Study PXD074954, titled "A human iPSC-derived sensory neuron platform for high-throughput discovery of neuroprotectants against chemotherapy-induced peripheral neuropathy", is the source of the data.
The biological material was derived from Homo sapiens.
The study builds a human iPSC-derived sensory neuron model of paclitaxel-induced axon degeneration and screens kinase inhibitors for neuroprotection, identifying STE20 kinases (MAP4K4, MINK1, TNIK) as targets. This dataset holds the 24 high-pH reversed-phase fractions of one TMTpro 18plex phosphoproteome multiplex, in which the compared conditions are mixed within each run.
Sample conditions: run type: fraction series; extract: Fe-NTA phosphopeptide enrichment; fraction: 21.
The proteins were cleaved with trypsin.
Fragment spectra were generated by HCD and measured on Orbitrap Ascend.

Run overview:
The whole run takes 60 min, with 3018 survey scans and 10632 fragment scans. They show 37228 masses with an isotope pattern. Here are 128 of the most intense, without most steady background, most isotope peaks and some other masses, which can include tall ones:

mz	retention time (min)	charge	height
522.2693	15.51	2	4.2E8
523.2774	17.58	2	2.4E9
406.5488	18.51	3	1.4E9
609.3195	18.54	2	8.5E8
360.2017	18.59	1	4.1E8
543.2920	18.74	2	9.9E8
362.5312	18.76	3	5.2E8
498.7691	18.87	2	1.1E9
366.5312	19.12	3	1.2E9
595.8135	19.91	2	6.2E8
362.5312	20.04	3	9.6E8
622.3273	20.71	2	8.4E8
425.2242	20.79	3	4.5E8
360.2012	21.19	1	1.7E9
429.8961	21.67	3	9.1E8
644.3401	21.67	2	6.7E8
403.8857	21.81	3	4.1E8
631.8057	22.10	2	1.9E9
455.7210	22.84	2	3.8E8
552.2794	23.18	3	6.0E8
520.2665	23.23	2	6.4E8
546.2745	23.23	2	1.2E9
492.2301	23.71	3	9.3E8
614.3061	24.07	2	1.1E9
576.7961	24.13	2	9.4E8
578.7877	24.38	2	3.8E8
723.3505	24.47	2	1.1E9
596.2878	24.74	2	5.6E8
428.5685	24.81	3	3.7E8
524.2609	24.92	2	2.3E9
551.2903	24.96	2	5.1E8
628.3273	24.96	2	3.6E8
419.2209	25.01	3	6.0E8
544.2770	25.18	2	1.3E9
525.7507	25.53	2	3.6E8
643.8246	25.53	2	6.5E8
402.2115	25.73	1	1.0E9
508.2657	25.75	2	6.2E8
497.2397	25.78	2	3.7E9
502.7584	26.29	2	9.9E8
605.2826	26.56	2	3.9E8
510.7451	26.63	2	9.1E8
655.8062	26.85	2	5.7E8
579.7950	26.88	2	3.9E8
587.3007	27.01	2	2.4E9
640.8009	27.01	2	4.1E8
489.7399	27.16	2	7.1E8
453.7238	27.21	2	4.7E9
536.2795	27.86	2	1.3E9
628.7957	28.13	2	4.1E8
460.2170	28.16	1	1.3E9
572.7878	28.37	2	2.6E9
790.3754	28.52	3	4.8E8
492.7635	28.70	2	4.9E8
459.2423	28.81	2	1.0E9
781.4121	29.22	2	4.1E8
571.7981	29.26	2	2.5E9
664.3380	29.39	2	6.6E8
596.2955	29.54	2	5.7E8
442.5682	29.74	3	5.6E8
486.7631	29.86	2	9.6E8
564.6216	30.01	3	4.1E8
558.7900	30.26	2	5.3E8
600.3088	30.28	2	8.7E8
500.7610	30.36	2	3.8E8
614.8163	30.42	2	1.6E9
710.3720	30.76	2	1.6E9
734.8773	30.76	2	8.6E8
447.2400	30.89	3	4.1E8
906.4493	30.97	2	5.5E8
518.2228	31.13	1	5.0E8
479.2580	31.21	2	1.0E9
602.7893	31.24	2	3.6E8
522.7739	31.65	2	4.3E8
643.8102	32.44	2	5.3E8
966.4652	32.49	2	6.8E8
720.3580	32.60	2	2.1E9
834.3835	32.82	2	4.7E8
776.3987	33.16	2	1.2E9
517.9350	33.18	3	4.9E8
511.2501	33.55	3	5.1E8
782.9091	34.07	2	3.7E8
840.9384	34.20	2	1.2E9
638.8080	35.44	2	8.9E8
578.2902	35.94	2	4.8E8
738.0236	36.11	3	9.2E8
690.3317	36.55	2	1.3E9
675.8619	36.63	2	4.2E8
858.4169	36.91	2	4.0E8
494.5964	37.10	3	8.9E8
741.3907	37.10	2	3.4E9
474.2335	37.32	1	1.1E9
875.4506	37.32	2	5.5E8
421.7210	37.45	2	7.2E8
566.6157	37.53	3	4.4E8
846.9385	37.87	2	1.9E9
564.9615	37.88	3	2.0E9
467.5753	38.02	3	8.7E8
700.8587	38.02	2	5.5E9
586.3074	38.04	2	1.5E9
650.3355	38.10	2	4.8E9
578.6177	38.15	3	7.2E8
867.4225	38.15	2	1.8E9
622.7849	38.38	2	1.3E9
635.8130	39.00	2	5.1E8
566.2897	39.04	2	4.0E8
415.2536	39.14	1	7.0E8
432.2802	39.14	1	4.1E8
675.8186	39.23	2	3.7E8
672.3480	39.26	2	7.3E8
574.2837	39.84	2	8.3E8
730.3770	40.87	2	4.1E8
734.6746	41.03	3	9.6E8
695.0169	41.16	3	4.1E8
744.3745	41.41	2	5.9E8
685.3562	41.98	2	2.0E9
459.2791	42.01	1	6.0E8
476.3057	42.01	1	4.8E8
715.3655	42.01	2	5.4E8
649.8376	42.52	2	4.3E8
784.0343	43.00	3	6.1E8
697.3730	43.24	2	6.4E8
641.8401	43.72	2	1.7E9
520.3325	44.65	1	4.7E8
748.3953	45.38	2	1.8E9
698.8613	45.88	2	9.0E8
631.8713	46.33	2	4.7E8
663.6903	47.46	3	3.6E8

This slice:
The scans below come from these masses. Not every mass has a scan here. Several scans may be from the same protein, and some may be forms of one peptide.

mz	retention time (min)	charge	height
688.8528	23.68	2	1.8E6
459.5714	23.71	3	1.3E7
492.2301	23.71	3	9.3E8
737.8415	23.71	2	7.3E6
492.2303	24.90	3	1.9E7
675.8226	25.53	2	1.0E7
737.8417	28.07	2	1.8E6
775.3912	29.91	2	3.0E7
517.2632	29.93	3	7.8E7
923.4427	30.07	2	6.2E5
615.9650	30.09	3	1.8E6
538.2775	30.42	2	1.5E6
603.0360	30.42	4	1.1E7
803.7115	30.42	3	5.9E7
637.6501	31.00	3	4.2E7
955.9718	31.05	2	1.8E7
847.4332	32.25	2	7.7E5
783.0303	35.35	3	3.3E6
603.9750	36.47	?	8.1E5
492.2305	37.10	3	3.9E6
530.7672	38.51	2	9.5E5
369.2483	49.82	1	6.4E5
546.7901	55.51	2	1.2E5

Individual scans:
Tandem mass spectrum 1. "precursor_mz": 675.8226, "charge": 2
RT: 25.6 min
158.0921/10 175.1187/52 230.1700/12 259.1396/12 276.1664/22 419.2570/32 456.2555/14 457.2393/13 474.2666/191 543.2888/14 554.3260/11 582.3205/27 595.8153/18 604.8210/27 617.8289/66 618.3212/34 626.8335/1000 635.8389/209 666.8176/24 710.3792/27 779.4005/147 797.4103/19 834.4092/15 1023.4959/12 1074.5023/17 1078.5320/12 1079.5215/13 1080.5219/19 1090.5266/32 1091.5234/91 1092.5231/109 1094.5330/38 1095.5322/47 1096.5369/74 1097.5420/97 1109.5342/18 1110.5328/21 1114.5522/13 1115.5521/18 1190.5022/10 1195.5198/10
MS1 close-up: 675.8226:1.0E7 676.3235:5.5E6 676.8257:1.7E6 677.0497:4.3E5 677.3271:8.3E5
Proposed peptide: [+304.2071]-NYQS[+79.9663]PTTR
Chance of being right: 99%
Protein: Proline-rich protein 14 (PRR14, Q9BWN1)
Peak assignments: 158.0921 is y1-NH3; 175.1187 is y1; 259.1396 is y2-NH3; 276.1664 is y2; 419.2570 is b1; 456.2555 is y4-H2O; 457.2393 is y4-NH3; 474.2666 is y4; 543.2888 is y5-H3PO4; 554.3260 is a2; 582.3205 is b2; 626.8335 is prec-H3PO4^2+; 666.8176 is prec-H2O^2+; 710.3792 is b3; 779.4005 is b4-H3PO4; 834.4092 is y7-H3PO4

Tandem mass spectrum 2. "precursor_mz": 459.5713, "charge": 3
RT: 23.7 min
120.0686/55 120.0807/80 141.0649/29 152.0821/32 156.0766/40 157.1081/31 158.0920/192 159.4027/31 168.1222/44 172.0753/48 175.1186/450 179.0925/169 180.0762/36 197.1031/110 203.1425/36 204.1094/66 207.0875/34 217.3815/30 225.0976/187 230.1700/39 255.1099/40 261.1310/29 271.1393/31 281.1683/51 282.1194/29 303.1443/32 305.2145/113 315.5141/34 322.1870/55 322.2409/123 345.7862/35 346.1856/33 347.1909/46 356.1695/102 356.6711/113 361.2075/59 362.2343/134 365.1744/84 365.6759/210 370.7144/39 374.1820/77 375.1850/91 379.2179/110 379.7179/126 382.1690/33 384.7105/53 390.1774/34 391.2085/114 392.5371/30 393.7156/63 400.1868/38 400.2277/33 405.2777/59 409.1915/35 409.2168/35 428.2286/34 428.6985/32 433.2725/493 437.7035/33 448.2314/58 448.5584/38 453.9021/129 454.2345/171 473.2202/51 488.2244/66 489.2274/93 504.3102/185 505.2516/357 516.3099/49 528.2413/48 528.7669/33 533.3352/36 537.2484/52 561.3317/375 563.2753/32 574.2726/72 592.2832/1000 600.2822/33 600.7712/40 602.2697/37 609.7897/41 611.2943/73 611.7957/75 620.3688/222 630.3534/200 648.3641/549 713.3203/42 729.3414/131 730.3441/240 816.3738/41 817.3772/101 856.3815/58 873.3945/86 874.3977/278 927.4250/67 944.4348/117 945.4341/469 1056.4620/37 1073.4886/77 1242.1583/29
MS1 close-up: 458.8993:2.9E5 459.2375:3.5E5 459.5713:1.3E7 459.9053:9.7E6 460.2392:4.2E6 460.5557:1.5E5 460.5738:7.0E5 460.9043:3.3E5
Proposed peptide: [+304.2071]-QAGSHSNS[-18.0106]FR
Chance of being right: 90%
Protein: Receptor-type tyrosine-protein phosphatase alpha (PTPRA, P18433)
Peak assignments: 120.0807 is imm. F; 157.1081 is y1-H2O; 158.0920 is y1-NH3; 175.1186 is y1; 197.1031 is internal SH-CO; 207.0875 is internal SH-H2O; 225.0976 is internal SH; 282.1194 is internal GSH; 305.2145 is whole tag; 322.1870 is y2; 356.1695 is y6-H2O^2+; 365.1744 is y6^2+; 374.1820 is y3-NH3; 391.2085 is y3; 405.2777 is a1; 433.2725 is b1; 488.2244 is y4-NH3; 504.3102 is b2; 505.2516 is y4; 533.3352 is a3; 561.3317 is b3; 574.2726 is y5-H2O; 592.2832 is y5; 620.3688 is a4; 630.3534 is b4-H2O; 648.3641 is b4; 729.3414 is y6; 816.3738 is y7; 873.3945 is y8; 944.4348 is y9

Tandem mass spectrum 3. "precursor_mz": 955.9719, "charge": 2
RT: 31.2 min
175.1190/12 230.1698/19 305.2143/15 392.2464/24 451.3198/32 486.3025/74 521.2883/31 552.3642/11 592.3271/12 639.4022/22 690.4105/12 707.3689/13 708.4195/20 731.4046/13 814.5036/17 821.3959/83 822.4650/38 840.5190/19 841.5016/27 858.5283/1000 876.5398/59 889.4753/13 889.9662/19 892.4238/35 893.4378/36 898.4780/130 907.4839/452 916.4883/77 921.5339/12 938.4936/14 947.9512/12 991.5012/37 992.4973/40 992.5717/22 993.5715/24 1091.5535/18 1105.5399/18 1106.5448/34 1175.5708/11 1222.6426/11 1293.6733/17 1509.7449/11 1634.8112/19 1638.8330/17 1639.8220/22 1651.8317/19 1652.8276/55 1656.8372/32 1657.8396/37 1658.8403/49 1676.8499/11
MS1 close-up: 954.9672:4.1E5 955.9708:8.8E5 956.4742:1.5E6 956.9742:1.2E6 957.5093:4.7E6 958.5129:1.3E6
Proposed peptide: [+304.2071]-SEANDAVNS[+79.9663]STK[+304.2071]
Chance of being right: 85%
Protein: Protein CASC3 (CASC3, O15234)
Peak assignments: 305.2143 is whole tag; 392.2464 is b1; 451.3198 is y1; 521.2883 is b2; 552.3642 is y2; 592.3271 is b3; 639.4022 is y3; 708.4195 is y4-H3PO4; 821.3959 is b5; 822.4650 is y5-H3PO4; 892.4238 is b6; 921.5339 is y6-H3PO4; 991.5012 is b7; 992.4973 is b7 iso1; 992.5717 is y7-H3PO4; 993.5715 is y7-H3PO4 iso1; 1105.5399 is b8

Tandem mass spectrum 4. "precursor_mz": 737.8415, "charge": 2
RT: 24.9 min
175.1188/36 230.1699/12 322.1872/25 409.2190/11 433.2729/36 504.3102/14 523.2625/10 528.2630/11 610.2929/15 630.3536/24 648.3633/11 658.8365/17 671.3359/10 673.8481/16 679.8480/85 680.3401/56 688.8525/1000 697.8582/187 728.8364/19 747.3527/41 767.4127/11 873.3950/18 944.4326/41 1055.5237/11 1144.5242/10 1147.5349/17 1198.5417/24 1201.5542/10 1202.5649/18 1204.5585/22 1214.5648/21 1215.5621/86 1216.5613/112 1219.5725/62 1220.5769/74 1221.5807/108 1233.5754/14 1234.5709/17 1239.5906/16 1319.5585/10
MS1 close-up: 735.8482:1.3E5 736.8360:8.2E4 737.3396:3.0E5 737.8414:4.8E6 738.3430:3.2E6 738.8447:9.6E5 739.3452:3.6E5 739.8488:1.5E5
Relative to scan 2, this peptide measures about 97.98 Da heavier. Recurring here: scan 2's b1, b2, y1 and y2.
Proposed peptide: [+304.2071]-QAGS[+79.9663]HSNSFR
Chance of being right: 98%
Protein: Receptor-type tyrosine-protein phosphatase alpha (PTPRA, P18433)
Peak assignments: 175.1188 is y1; 322.1872 is y2; 409.2190 is y3; 433.2729 is b1; 504.3102 is b2; 523.2625 is y4; 528.2630 is b8-H3PO4^2+; 610.2929 is y5; 630.3536 is b4-H3PO4; 688.8525 is prec-H3PO4^2+; 728.8364 is prec-H2O^2+; 747.3527 is y6; 767.4127 is b5-H3PO4; 873.3950 is y8-H3PO4; 944.4326 is y9-H3PO4; 1055.5237 is b8-H3PO4

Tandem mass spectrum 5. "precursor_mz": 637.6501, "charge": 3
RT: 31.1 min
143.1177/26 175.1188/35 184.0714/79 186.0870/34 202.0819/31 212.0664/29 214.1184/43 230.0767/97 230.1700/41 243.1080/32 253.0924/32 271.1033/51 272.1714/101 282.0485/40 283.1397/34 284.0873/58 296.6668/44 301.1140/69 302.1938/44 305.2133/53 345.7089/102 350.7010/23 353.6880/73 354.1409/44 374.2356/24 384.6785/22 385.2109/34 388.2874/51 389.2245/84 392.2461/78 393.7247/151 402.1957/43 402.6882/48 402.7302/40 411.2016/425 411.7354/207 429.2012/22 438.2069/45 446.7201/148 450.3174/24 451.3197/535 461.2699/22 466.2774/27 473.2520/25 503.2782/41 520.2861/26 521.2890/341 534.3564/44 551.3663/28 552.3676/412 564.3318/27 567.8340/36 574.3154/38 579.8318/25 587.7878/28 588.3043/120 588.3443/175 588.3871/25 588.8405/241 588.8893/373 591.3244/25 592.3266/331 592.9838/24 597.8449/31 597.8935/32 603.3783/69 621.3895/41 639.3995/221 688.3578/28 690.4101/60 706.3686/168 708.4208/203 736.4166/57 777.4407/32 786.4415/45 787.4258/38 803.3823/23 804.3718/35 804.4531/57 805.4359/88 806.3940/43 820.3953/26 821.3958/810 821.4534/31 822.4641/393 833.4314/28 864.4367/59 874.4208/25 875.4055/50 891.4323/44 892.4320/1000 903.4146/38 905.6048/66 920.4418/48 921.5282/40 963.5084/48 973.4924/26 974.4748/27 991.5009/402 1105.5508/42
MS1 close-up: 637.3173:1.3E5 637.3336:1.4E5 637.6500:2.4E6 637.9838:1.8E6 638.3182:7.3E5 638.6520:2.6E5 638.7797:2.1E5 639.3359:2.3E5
Same neutral mass as scan 3, at another charge and at about the same time. Shared peaks include that scan's b3, b5, b6, b7, b8, y1, y2 and y3.
Proposed peptide: [+304.2071]-SEANDAVNS[+79.9663]STK[+304.2071]
Chance of being right: 98%
Protein: Protein CASC3 (CASC3, O15234)
Peak assignments: 186.0870 is internal AN; 202.0819 is internal ND-CO; 214.1184 is internal VN; 230.0767 is internal ND; 282.0485 is internal NS[+79.9663]; 301.1140 is internal AND; 305.2133 is whole tag; 392.2461 is b1; 411.7354 is y5-H3PO4^2+; 451.3197 is y1; 461.2699 is y6-H3PO4^2+; 503.2782 is b2-H2O; 521.2890 is b2; 534.3564 is y2-H2O; 552.3676 is y2; 564.3318 is a3; 574.3154 is b3-H2O; 592.3266 is b3; 621.3895 is y3-H2O; 639.3995 is y3; 688.3578 is b4-H2O; 706.3686 is b4; 708.4208 is y4-H3PO4; 803.3823 is b5-H2O; 804.3718 is b5-NH3; 806.3940 is y4; 821.3958 is b5; 822.4641 is y5-H3PO4; 864.4367 is a6; 874.4208 is b6-H2O; 875.4055 is b6-NH3; 892.4320 is b6; 903.4146 is y5-NH3; 920.4418 is y5; 921.5282 is y6-H3PO4; 963.5084 is a7; 973.4924 is b7-H2O; 974.4748 is b7-NH3; 991.5009 is b7; 1105.5508 is b8

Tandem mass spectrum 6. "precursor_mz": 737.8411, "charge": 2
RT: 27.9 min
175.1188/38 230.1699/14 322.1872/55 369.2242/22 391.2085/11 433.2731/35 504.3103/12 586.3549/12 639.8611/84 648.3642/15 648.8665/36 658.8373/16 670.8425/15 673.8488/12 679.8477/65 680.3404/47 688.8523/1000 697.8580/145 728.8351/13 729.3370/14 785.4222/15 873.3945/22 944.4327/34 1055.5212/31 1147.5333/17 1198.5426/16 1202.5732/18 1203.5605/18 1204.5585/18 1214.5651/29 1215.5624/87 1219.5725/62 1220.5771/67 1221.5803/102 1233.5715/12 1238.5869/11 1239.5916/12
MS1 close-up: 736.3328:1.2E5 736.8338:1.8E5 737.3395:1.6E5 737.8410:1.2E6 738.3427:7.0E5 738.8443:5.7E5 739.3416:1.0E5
Same precursor as scan 4, but 3 min later. A modification may sit on another residue here, which would move the fragments between the two sites. Shared peaks include scan 4's b1, b2, y1 and y2.
Proposed peptide: [+304.2071]-QAGSHSNS[+79.9663]FR
Chance of being right: 85%
Alternative assignments: [+304.2071]-QAGSHS[+79.9663]NSFR 15%
Protein: Receptor-type tyrosine-protein phosphatase alpha (PTPRA, P18433)
Peak assignments (first sequence): 175.1188 is y1; 322.1872 is y2; 391.2085 is y3-H3PO4; 433.2731 is b1; 504.3103 is b2; 648.3642 is b4; 688.8523 is prec-H3PO4^2+; 728.8351 is prec-H2O^2+; 729.3370 is prec-H2O^2+ iso1; 785.4222 is b5; 873.3945 is y8-H3PO4; 944.4327 is y9-H3PO4; 1055.5212 is b8-H3PO4

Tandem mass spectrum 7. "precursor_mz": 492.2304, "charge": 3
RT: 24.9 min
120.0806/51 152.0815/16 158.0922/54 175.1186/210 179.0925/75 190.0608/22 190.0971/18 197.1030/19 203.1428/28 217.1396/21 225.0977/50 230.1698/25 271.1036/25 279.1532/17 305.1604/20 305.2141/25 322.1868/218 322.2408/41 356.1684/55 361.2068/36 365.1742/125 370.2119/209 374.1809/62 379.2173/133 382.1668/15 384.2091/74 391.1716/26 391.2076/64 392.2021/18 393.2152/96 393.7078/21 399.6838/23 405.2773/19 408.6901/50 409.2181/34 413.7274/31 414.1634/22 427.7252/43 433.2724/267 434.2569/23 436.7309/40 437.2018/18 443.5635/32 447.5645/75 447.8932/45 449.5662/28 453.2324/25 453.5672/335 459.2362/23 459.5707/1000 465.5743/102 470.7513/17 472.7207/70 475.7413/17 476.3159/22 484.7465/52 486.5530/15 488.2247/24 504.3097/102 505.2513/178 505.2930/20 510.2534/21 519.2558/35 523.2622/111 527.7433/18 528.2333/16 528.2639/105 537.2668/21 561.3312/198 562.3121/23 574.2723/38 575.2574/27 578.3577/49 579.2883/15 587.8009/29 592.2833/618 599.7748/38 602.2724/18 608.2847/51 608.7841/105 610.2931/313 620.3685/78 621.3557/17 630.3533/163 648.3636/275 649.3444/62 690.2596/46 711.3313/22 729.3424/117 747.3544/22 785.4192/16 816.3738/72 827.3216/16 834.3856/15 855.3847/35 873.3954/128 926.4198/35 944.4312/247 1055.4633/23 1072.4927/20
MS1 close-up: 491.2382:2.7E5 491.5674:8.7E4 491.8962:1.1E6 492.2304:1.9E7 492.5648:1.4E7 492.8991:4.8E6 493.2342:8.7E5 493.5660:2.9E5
Same neutral mass as scan 4, in a different charge state and at about the same time. A modification may sit on another residue here, which would move the fragments between the two sites. Recurring here: that scan's b1, b2, y1, y2, y3 and y4.
Proposed peptide: [+304.2071]-QAGSHS[+79.9663]NSFR
Chance of being right: 80%
Alternative assignments: [+304.2071]-QAGSHSNS[+79.9663]FR 15%
Protein: Receptor-type tyrosine-protein phosphatase alpha (PTPRA, P18433)
Peak assignments (first sequence): 120.0806 is imm. F; 158.0922 is y1-NH3; 175.1186 is y1; 197.1030 is internal SH-CO; 225.0977 is internal SH; 305.1604 is y2-NH3; 305.2141 is whole tag; 322.1868 is y2; 365.1742 is y6-H3PO4^2+; 384.2091 is b5-H2O^2+; 391.2076 is y3-H2O; 393.2152 is b5^2+; 405.2773 is a1; 408.6901 is y7-H3PO4^2+; 409.2181 is y3; 414.1634 is y6^2+; 427.7252 is b6-H3PO4^2+; 433.2724 is b1; 437.2018 is y8-H3PO4^2+; 459.5707 is prec-H3PO4^3+; 472.7207 is y9-H3PO4^2+; 476.3159 is a2; 484.7465 is b7-H3PO4^2+; 486.5530 is prec-NH3^3+; 504.3097 is b2; 505.2513 is y4-H2O; 523.2622 is y4; 528.2639 is b8-H3PO4^2+; 561.3312 is b3; 592.2833 is y5-H3PO4; 620.3685 is a4; 630.3533 is b4-H2O; 648.3636 is b4; 690.2596 is y5; 729.3424 is y6-H3PO4; 785.4192 is b5; 816.3738 is y7-H3PO4; 827.3216 is y6; 873.3954 is y8-H3PO4; 944.4312 is y9-H3PO4

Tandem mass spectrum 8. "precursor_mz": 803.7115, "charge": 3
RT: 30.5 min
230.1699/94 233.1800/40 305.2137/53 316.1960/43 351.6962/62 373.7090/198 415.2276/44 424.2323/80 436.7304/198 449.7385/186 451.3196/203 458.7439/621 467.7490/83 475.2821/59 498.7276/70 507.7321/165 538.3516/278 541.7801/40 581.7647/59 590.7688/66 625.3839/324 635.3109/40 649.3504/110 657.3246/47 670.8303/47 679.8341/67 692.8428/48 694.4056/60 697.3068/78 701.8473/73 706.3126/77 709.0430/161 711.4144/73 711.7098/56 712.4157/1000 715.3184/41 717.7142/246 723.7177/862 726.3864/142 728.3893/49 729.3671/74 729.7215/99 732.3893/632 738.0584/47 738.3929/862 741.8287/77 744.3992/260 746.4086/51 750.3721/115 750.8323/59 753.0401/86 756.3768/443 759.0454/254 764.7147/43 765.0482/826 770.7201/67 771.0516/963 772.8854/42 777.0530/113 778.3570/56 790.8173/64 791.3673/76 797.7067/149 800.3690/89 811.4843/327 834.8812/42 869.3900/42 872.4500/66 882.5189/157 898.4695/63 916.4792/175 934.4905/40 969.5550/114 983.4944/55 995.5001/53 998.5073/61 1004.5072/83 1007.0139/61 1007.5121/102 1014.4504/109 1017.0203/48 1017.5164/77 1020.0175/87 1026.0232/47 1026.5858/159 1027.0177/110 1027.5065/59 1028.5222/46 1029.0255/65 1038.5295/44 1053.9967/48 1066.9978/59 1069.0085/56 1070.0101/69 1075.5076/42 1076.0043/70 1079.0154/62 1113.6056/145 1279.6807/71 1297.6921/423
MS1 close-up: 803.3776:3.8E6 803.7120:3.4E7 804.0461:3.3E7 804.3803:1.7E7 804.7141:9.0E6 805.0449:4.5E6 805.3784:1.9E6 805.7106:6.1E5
Proposed peptide: [+304.2071]-TS[+79.9663]RDTS[+79.9663]PSSGSAVSSSK[+304.2071]
Chance of being right: 55%
Alternative assignments: [+304.2071]-T[+79.9663]SRDTS[+79.9663]PSSGSAVSSSK[+304.2071] 40%
Protein: Periphilin-1 (PPHLN1, Q8NEY8)
Peak assignments (first sequence): 305.2137 is whole tag; 316.1960 is b3-H3PO4^2+; 373.7090 is b4-H3PO4^2+; 424.2323 is b5-H3PO4^2+; 451.3196 is y1; 475.2821 is b2-H3PO4; 507.7321 is b6-H3PO4^2+; 538.3516 is y2; 625.3839 is y3; 649.3504 is y11^2+; 694.4056 is y4-H2O; 712.4157 is y4; 715.3184 is b11-H3PO4^2+; 729.3671 is b3; 746.4086 is b4-H3PO4; 750.8323 is b12-H3PO4^2+; 771.0516 is prec-H3PO4^3+; 790.8173 is b12-H2O^2+; 797.7067 is prec-H2O^3+; 800.3690 is b13-H3PO4^2+; 811.4843 is y5; 882.5189 is y6; 969.5550 is y7; 1014.4504 is b6-H3PO4; 1113.6056 is y9; 1279.6807 is y11-H2O; 1297.6921 is y11

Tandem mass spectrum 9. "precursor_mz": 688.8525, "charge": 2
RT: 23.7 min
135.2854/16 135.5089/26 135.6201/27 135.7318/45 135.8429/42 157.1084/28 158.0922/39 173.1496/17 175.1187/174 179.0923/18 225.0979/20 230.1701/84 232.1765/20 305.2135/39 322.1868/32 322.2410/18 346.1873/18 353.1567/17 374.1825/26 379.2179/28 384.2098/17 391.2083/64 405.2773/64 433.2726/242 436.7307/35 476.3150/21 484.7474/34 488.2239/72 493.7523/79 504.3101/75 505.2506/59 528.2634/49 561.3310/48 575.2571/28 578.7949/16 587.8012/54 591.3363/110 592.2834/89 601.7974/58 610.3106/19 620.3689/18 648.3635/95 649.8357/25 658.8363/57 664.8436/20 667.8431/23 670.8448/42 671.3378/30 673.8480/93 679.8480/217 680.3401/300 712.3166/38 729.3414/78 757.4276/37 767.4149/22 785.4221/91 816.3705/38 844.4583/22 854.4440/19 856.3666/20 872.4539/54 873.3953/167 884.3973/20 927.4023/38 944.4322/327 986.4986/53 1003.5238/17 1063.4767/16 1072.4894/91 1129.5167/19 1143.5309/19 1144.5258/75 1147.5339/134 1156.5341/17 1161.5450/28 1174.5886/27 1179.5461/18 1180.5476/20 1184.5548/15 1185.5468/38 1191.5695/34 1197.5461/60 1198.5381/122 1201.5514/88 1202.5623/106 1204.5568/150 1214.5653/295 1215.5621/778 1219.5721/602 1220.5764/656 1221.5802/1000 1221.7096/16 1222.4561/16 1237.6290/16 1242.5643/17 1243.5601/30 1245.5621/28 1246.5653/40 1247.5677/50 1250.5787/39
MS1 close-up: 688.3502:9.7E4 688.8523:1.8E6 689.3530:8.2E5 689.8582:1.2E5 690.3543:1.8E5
Same neutral mass as scan 2, in a different charge state and at about the same time. Recurring here: scan 2's y2, y3, y4, y5, y6, y7, y8 and y9.
Proposed peptide: [+304.2071]-QAGSHSNS[-18.0106]FR
Chance of being right: 90%
Protein: Receptor-type tyrosine-protein phosphatase alpha (PTPRA, P18433)
Peak assignments: 157.1084 is y1-H2O; 158.0922 is y1-NH3; 175.1187 is y1; 305.2135 is whole tag; 322.1868 is y2; 353.1567 is internal AGSH; 374.1825 is y3-NH3; 384.2098 is b5-H2O^2+; 391.2083 is y3; 405.2773 is a1; 433.2726 is b1; 436.7307 is b6^2+; 476.3150 is a2; 484.7474 is b7-H2O^2+; 488.2239 is y4-NH3; 493.7523 is b7^2+; 504.3101 is b2; 505.2506 is y4; 528.2634 is b8^2+; 561.3310 is b3; 575.2571 is y5-NH3; 592.2834 is y5; 601.7974 is b9^2+; 620.3689 is a4; 648.3635 is b4; 679.8480 is prec-H2O^2+; 680.3401 is prec-NH3^2+; 712.3166 is y6-NH3; 729.3414 is y6; 757.4276 is a5; 767.4149 is b5-H2O; 785.4221 is b5; 816.3705 is y7; 844.4583 is a6; 854.4440 is b6-H2O; 856.3666 is y8-NH3; 872.4539 is b6; 873.3953 is y8; 927.4023 is y9-NH3; 944.4322 is y9; 986.4986 is b7

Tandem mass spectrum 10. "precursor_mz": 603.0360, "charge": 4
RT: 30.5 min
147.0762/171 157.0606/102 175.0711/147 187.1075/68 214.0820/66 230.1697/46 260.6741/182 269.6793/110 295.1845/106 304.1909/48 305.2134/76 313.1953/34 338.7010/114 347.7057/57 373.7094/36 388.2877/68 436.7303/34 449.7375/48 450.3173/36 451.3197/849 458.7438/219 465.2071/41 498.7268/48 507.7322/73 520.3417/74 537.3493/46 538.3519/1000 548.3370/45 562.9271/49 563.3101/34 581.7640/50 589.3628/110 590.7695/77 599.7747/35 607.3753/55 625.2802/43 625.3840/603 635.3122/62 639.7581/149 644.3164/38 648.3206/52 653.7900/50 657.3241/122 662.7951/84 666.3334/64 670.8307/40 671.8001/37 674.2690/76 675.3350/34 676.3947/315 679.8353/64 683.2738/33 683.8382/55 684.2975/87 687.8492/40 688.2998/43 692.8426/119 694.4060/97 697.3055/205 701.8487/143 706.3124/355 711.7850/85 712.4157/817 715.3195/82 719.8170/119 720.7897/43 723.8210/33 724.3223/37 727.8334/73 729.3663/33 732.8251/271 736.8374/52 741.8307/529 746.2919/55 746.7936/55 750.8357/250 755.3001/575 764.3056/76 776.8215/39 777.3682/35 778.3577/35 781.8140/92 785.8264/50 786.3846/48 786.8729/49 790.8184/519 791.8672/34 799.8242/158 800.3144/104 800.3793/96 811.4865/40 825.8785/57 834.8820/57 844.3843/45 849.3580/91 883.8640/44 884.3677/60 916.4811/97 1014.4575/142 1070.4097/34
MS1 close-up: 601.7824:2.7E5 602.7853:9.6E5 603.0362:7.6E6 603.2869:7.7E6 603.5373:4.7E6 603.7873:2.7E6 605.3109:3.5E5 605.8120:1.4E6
Proposed peptide: [+304.2071]-TS[+79.9663]RDTS[+79.9663]PSSGSAVSSSK[+304.2071]
Chance of being right: 50%
Alternative assignments: [+304.2071]-T[+79.9663]SRDTS[+79.9663]PSSGSAVSSSK[+304.2071] 25%; [+304.2071]-TS[+79.9663]RDT[+79.9663]SPSSGSAVSSSK[+304.2071] 15%; [+304.2071]-T[+79.9663]SRDT[+79.9663]SPSSGSAVSSSK[+304.2071] 5%
Protein: Periphilin-1 (PPHLN1, Q8NEY8)
Peak assignments (first sequence): 147.0762 is internal SS-CO; 157.0606 is internal SS-H2O; 175.0711 is internal SS; 187.1075 is internal VS; 260.6741 is y2-H2O^2+; 269.6793 is y2^2+; 304.1909 is y3-H2O^2+; 305.2134 is whole tag; 313.1953 is y3^2+; 347.7057 is y4-H2O^2+; 373.7094 is b4-H3PO4^2+; 451.3197 is y1; 507.7322 is b6-H3PO4^2+; 520.3417 is y2-H2O; 538.3519 is y2; 599.7747 is b8-H3PO4^2+; 607.3753 is y3-H2O; 625.3840 is y3; 639.7581 is b8-H2O^2+; 671.8001 is b10-H3PO4^2+; 683.2738 is b9-H2O^2+; 694.4060 is y4-H2O; 711.7850 is b10-H2O^2+; 712.4157 is y4; 715.3195 is b11-H3PO4^2+; 720.7897 is b10^2+; 729.3663 is b3; 750.8357 is b12-H3PO4^2+; 755.3001 is b11-H2O^2+; 764.3056 is b11^2+; 790.8184 is b12-H2O^2+; 799.8242 is b12^2+; 811.4865 is y5; 844.3843 is b4; 849.3580 is b13^2+; 883.8640 is b14-H2O^2+; 884.3677 is b14-NH3^2+; 1014.4575 is b6-H3PO4

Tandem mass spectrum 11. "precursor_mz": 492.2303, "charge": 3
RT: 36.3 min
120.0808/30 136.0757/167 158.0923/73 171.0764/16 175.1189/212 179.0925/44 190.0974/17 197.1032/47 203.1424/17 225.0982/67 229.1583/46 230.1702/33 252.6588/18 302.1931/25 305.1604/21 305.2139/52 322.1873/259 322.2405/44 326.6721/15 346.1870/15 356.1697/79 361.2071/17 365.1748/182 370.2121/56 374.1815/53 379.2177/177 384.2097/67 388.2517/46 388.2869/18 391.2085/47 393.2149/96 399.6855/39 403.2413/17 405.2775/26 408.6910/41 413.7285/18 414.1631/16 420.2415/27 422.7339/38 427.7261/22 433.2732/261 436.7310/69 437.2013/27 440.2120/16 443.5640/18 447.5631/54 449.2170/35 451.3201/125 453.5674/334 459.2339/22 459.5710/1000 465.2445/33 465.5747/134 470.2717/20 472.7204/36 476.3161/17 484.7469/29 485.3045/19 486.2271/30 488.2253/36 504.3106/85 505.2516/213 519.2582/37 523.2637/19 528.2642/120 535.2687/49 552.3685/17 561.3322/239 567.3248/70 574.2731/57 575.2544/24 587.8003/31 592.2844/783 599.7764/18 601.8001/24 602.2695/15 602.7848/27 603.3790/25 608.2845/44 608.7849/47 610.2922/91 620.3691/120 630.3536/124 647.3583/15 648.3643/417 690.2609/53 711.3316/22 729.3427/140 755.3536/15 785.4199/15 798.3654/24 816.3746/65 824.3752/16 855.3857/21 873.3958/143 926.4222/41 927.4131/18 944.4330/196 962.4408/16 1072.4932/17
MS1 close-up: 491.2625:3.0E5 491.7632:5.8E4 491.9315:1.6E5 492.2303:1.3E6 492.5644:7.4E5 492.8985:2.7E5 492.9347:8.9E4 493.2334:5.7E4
The same neutral mass as scan 4, at another charge, but 11 min later. A modification may sit on another residue here, which would move the fragments between the two sites. Shared peaks include scan 4's b1, b2, y1 and y2.
Proposed peptide: [+304.2071]-QAGSHSNS[+79.9663]FR
Chance of being right: 95%
Alternative assignments: [+304.2071]-QAGSHS[+79.9663]NSFR 5%
Protein: Receptor-type tyrosine-protein phosphatase alpha (PTPRA, P18433)
Peak assignments (first sequence): 120.0808 is imm. F; 158.0923 is y1-NH3; 175.1189 is y1; 197.1032 is internal SH-CO; 225.0982 is internal SH; 305.1604 is y2-NH3; 305.2139 is whole tag; 322.1873 is y2; 365.1748 is y6-H3PO4^2+; 384.2097 is b5-H2O^2+; 391.2085 is y3-H3PO4; 393.2149 is b5^2+; 405.2775 is a1; 408.6910 is y7-H3PO4^2+; 414.1631 is y6^2+; 427.7261 is b6-H2O^2+; 433.2732 is b1; 436.7310 is b6^2+; 437.2013 is y8-H3PO4^2+; 459.5710 is prec-H3PO4^3+; 472.7204 is y9-H3PO4^2+; 476.3161 is a2; 484.7469 is b7-H2O^2+; 486.2271 is prec-H2O^3+; 504.3106 is b2; 505.2516 is y4-H3PO4; 528.2642 is b8-H3PO4^2+; 561.3322 is b3; 592.2844 is y5-H3PO4; 601.8001 is b9-H3PO4^2+; 620.3691 is a4; 630.3536 is b4-H2O; 648.3643 is b4; 690.2609 is y5; 729.3427 is y6-H3PO4; 785.4199 is b5; 816.3746 is y7-H3PO4; 873.3958 is y8-H3PO4; 944.4330 is y9-H3PO4

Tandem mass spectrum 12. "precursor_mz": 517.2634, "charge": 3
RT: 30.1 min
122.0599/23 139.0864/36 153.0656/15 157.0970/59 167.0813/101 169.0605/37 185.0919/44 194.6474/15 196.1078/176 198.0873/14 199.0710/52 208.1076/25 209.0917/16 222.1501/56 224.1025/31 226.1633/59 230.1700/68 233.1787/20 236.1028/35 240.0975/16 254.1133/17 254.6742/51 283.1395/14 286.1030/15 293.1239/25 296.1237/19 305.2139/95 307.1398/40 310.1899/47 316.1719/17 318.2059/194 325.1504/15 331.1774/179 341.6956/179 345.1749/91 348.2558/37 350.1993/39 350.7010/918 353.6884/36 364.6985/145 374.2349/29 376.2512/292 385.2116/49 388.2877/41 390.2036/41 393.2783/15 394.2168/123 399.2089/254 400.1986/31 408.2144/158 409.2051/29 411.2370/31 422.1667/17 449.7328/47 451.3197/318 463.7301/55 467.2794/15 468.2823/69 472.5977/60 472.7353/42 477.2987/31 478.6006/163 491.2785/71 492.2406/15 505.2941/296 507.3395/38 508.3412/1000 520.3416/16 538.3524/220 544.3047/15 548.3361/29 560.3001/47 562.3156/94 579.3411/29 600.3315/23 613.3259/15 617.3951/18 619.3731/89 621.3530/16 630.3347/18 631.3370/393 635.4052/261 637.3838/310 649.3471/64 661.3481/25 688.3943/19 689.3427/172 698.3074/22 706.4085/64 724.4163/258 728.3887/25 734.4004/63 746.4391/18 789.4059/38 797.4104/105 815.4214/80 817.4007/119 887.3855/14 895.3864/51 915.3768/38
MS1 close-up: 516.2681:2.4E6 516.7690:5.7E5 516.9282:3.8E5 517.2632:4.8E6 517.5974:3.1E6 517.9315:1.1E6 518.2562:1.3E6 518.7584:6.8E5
Proposed peptide: [+304.2071]-AEGS[+79.9663]PSEGK[+304.2071]
Chance of being right: 99%
Protein: Ribosome-binding protein 1 (RRBP1, Q9P2E9)
Peak assignments: 226.1633 is y1^2+; 254.6742 is y2^2+; 305.2139 is whole tag; 310.1899 is y3-H2O^2+; 348.2558 is a1; 376.2512 is b1; 411.2370 is y5^2+; 451.3197 is y1; 477.2987 is a2; 505.2941 is b2; 508.3412 is y2; 544.3047 is b3-H2O; 562.3156 is b3; 619.3731 is y3-H2O; 631.3370 is b4-H3PO4; 637.3838 is y3; 706.4085 is y4-H2O; 724.4163 is y4; 728.3887 is b5-H3PO4; 815.4214 is b6-H3PO4; 895.3864 is b6-H2O

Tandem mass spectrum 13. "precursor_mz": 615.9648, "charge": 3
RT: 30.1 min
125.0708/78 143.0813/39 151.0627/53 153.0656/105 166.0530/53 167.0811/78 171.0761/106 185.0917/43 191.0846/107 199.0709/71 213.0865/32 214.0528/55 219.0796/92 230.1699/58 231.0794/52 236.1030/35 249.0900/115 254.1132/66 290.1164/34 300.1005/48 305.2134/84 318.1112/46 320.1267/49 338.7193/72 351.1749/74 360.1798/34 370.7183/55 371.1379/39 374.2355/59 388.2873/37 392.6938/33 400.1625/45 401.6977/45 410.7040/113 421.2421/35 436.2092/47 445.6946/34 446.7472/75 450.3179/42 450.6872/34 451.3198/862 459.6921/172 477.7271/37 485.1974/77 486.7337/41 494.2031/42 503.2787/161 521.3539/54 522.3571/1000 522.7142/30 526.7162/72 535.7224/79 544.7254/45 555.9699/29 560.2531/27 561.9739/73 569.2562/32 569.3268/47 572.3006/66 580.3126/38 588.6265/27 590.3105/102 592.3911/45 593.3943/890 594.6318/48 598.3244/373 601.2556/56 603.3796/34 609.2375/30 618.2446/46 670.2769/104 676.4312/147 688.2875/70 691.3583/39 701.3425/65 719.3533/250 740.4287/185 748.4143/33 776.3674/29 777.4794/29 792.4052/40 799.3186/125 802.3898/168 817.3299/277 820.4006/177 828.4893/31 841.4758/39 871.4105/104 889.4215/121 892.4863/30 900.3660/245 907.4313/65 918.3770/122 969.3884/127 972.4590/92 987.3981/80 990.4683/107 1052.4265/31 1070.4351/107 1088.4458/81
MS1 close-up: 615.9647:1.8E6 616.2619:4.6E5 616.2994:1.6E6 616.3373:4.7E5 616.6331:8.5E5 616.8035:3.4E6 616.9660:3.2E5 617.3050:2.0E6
Proposed peptide: [+304.2071]-S[+79.9663]ESETSTM[+15.9949]AAK[+304.2071]
Chance of being right: 99%
Protein: Protein ARK2N (ARK2N, Q96B23)
Peak assignments: 143.0813 is internal AA; 191.0846 is internal M[+15.9949]A-CO; 219.0796 is internal M[+15.9949]A; 231.0794 is internal TM[+15.9949]-H2O; 249.0900 is internal TM[+15.9949]; 290.1164 is internal M[+15.9949]AA; 305.2134 is whole tag; 320.1267 is internal TM[+15.9949]A; 338.7193 is y4-CH4SO^2+; 370.7183 is y4^2+; 421.2421 is y5^2+; 451.3198 is y1; 503.2787 is b2-H3PO4; 522.3571 is y2; 590.3105 is b3-H3PO4; 593.3943 is y3; 594.6318 is prec-CH4SO^3+; 601.2556 is b2; 670.2769 is b3-H2O; 676.4312 is y4-CH4SO; 688.2875 is b3; 719.3533 is b4-H3PO4; 740.4287 is y4; 777.4794 is y5-CH4SO; 799.3186 is b4-H2O; 817.3299 is b4; 820.4006 is b5-H3PO4; 841.4758 is y5; 900.3660 is b5-H2O; 907.4313 is b6-H3PO4; 918.3770 is b5; 987.3981 is b6-H2O; 1088.4458 is b7-H2O

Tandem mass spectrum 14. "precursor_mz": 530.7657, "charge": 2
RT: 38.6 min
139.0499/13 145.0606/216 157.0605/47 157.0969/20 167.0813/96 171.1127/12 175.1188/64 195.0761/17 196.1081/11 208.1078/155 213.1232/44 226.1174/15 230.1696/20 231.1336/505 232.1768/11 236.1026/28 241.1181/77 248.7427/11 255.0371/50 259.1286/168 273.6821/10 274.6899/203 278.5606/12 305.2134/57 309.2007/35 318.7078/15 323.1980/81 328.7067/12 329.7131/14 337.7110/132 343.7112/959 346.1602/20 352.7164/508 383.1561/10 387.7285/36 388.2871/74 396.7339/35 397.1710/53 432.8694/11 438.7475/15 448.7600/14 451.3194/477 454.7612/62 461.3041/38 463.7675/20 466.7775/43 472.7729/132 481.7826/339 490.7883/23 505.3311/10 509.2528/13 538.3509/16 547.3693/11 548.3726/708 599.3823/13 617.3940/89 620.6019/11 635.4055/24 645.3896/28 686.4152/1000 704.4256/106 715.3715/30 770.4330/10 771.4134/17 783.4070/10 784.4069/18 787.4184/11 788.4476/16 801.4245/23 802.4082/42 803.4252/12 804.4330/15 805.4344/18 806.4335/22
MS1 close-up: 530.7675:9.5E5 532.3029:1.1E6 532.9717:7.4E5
Proposed peptide: not identified

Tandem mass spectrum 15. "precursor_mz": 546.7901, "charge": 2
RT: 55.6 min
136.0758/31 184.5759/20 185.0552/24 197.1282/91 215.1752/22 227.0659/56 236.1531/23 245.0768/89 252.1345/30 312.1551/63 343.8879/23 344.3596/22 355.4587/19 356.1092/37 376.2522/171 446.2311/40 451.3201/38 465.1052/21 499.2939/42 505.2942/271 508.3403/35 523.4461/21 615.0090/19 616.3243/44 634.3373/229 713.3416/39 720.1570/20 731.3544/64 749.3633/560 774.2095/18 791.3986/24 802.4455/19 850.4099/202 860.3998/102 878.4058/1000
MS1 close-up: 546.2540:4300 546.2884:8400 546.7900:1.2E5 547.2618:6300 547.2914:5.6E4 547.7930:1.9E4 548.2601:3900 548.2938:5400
Proposed peptide: unidentified

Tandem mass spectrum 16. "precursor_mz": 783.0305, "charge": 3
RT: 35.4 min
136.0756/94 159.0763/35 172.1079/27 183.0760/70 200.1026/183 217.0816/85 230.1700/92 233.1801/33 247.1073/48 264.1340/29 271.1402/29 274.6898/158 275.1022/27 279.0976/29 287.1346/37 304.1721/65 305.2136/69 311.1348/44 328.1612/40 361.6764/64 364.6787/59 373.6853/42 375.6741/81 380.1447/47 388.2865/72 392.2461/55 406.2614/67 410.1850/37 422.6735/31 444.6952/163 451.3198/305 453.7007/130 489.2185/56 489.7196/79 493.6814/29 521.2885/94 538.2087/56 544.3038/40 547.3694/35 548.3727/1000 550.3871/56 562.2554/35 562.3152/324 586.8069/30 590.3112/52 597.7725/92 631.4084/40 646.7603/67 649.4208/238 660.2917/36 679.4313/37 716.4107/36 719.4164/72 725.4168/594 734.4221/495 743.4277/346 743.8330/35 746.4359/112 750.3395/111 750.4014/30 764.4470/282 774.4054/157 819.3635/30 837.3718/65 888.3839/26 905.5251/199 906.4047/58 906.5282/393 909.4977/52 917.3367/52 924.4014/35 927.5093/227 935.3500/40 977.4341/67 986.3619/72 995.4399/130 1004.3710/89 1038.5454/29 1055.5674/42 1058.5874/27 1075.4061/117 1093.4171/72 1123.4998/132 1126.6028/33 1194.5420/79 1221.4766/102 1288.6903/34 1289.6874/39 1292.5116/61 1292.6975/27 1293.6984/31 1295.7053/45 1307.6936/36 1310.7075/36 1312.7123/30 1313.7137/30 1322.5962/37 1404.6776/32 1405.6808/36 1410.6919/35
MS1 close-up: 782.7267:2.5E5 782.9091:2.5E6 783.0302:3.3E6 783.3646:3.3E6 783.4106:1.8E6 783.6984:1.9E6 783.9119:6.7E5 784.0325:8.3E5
Proposed peptide: [+304.2071]-TDS[+79.9663]C[+57.0215]SSAQAQYDTPK[+304.2071]
Chance of being right: 99%
Protein: Discoidin, CUB and LCCL domain-containing protein 2 (DCBLD2, Q96PD2)
Peak assignments: 136.0756 is imm. Y; 159.0763 is internal SA; 172.1079 is internal AQ-CO; 200.1026 is internal AQ; 217.0816 is internal DT; 271.1402 is internal AQA; 274.6898 is y2^2+; 279.0976 is internal YD; 287.1346 is internal SAQ; 305.2136 is whole tag; 328.1612 is internal QAQ; 380.1447 is internal YDT; 406.2614 is b1; 451.3198 is y1; 521.2885 is b2; 548.3727 is y2; 590.3112 is b3-H3PO4; 631.4084 is y3-H2O; 649.4208 is y3; 660.2917 is a3; 746.4359 is y4-H2O; 750.3395 is b4-H3PO4; 764.4470 is y4; 837.3718 is b5-H3PO4; 909.4977 is y5-H2O; 917.3367 is b5-H2O; 924.4014 is b6-H3PO4; 927.5093 is y5; 935.3500 is b5; 995.4399 is b7-H3PO4; 1004.3710 is b6-H2O; 1038.5454 is y6-NH3; 1055.5674 is y6; 1075.4061 is b7-H2O; 1093.4171 is b7; 1123.4998 is b8-H3PO4; 1126.6028 is y7; 1194.5420 is b9-H3PO4; 1221.4766 is b8; 1292.5116 is b9; 1307.6936 is y9-H2O; 1322.5962 is b10-H3PO4

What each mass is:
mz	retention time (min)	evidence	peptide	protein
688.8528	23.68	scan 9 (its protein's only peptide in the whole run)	[+304.2071]-QAGSHSNS[-18.0106]FR	PTPRA (rests on one peptide)
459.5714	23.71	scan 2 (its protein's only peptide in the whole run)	[+304.2071]-QAGSHSNS[-18.0106]FR	PTPRA (rests on one peptide)
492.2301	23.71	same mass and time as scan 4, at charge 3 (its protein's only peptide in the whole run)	[+304.2071]-QAGS[+79.9663]HSNSFR	PTPRA (rests on one peptide)
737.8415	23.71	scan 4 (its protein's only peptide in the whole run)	[+304.2071]-QAGS[+79.9663]HSNSFR	PTPRA (rests on one peptide)
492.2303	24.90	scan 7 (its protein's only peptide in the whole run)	[+304.2071]-QAGSHS[+79.9663]NSFR (site uncertain)	PTPRA (rests on one peptide)
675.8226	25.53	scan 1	[+304.2071]-NYQS[+79.9663]PTTR	PRR14
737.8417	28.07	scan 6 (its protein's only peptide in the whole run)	[+304.2071]-QAGSHSNS[+79.9663]FR (site uncertain)	PTPRA (rests on one peptide)
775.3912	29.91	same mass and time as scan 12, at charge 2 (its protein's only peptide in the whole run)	[+304.2071]-AEGS[+79.9663]PSEGK[+304.2071]	RRBP1 (rests on one peptide)
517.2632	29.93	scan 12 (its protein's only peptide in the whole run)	[+304.2071]-AEGS[+79.9663]PSEGK[+304.2071]	RRBP1 (rests on one peptide)
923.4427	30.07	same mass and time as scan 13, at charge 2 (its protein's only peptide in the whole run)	[+304.2071]-S[+79.9663]ESETSTM[+15.9949]AAK[+304.2071]	ARK2N (rests on one peptide)
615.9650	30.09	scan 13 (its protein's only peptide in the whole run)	[+304.2071]-S[+79.9663]ESETSTM[+15.9949]AAK[+304.2071]	ARK2N (rests on one peptide)
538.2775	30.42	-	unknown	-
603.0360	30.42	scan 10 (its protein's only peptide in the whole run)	[+304.2071]-TS[+79.9663]RDTS[+79.9663]PSSGSAVSSSK[+304.2071] (site uncertain)	PPHLN1 (rests on one peptide)
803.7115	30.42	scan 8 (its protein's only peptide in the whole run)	[+304.2071]-TS[+79.9663]RDTS[+79.9663]PSSGSAVSSSK[+304.2071] (site uncertain)	PPHLN1 (rests on one peptide)
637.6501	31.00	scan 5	[+304.2071]-SEANDAVNS[+79.9663]STK[+304.2071]	CASC3
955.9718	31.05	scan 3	[+304.2071]-SEANDAVNS[+79.9663]STK[+304.2071]	CASC3
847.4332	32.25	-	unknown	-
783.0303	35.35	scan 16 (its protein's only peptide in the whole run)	[+304.2071]-TDS[+79.9663]C[+57.0215]SSAQAQYDTPK[+304.2071]	DCBLD2 (rests on one peptide)
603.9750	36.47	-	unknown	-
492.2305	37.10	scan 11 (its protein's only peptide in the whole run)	[+304.2071]-QAGSHSNS[+79.9663]FR (site uncertain)	PTPRA (rests on one peptide)
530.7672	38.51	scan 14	unknown	-
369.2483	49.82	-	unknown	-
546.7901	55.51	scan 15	unknown	-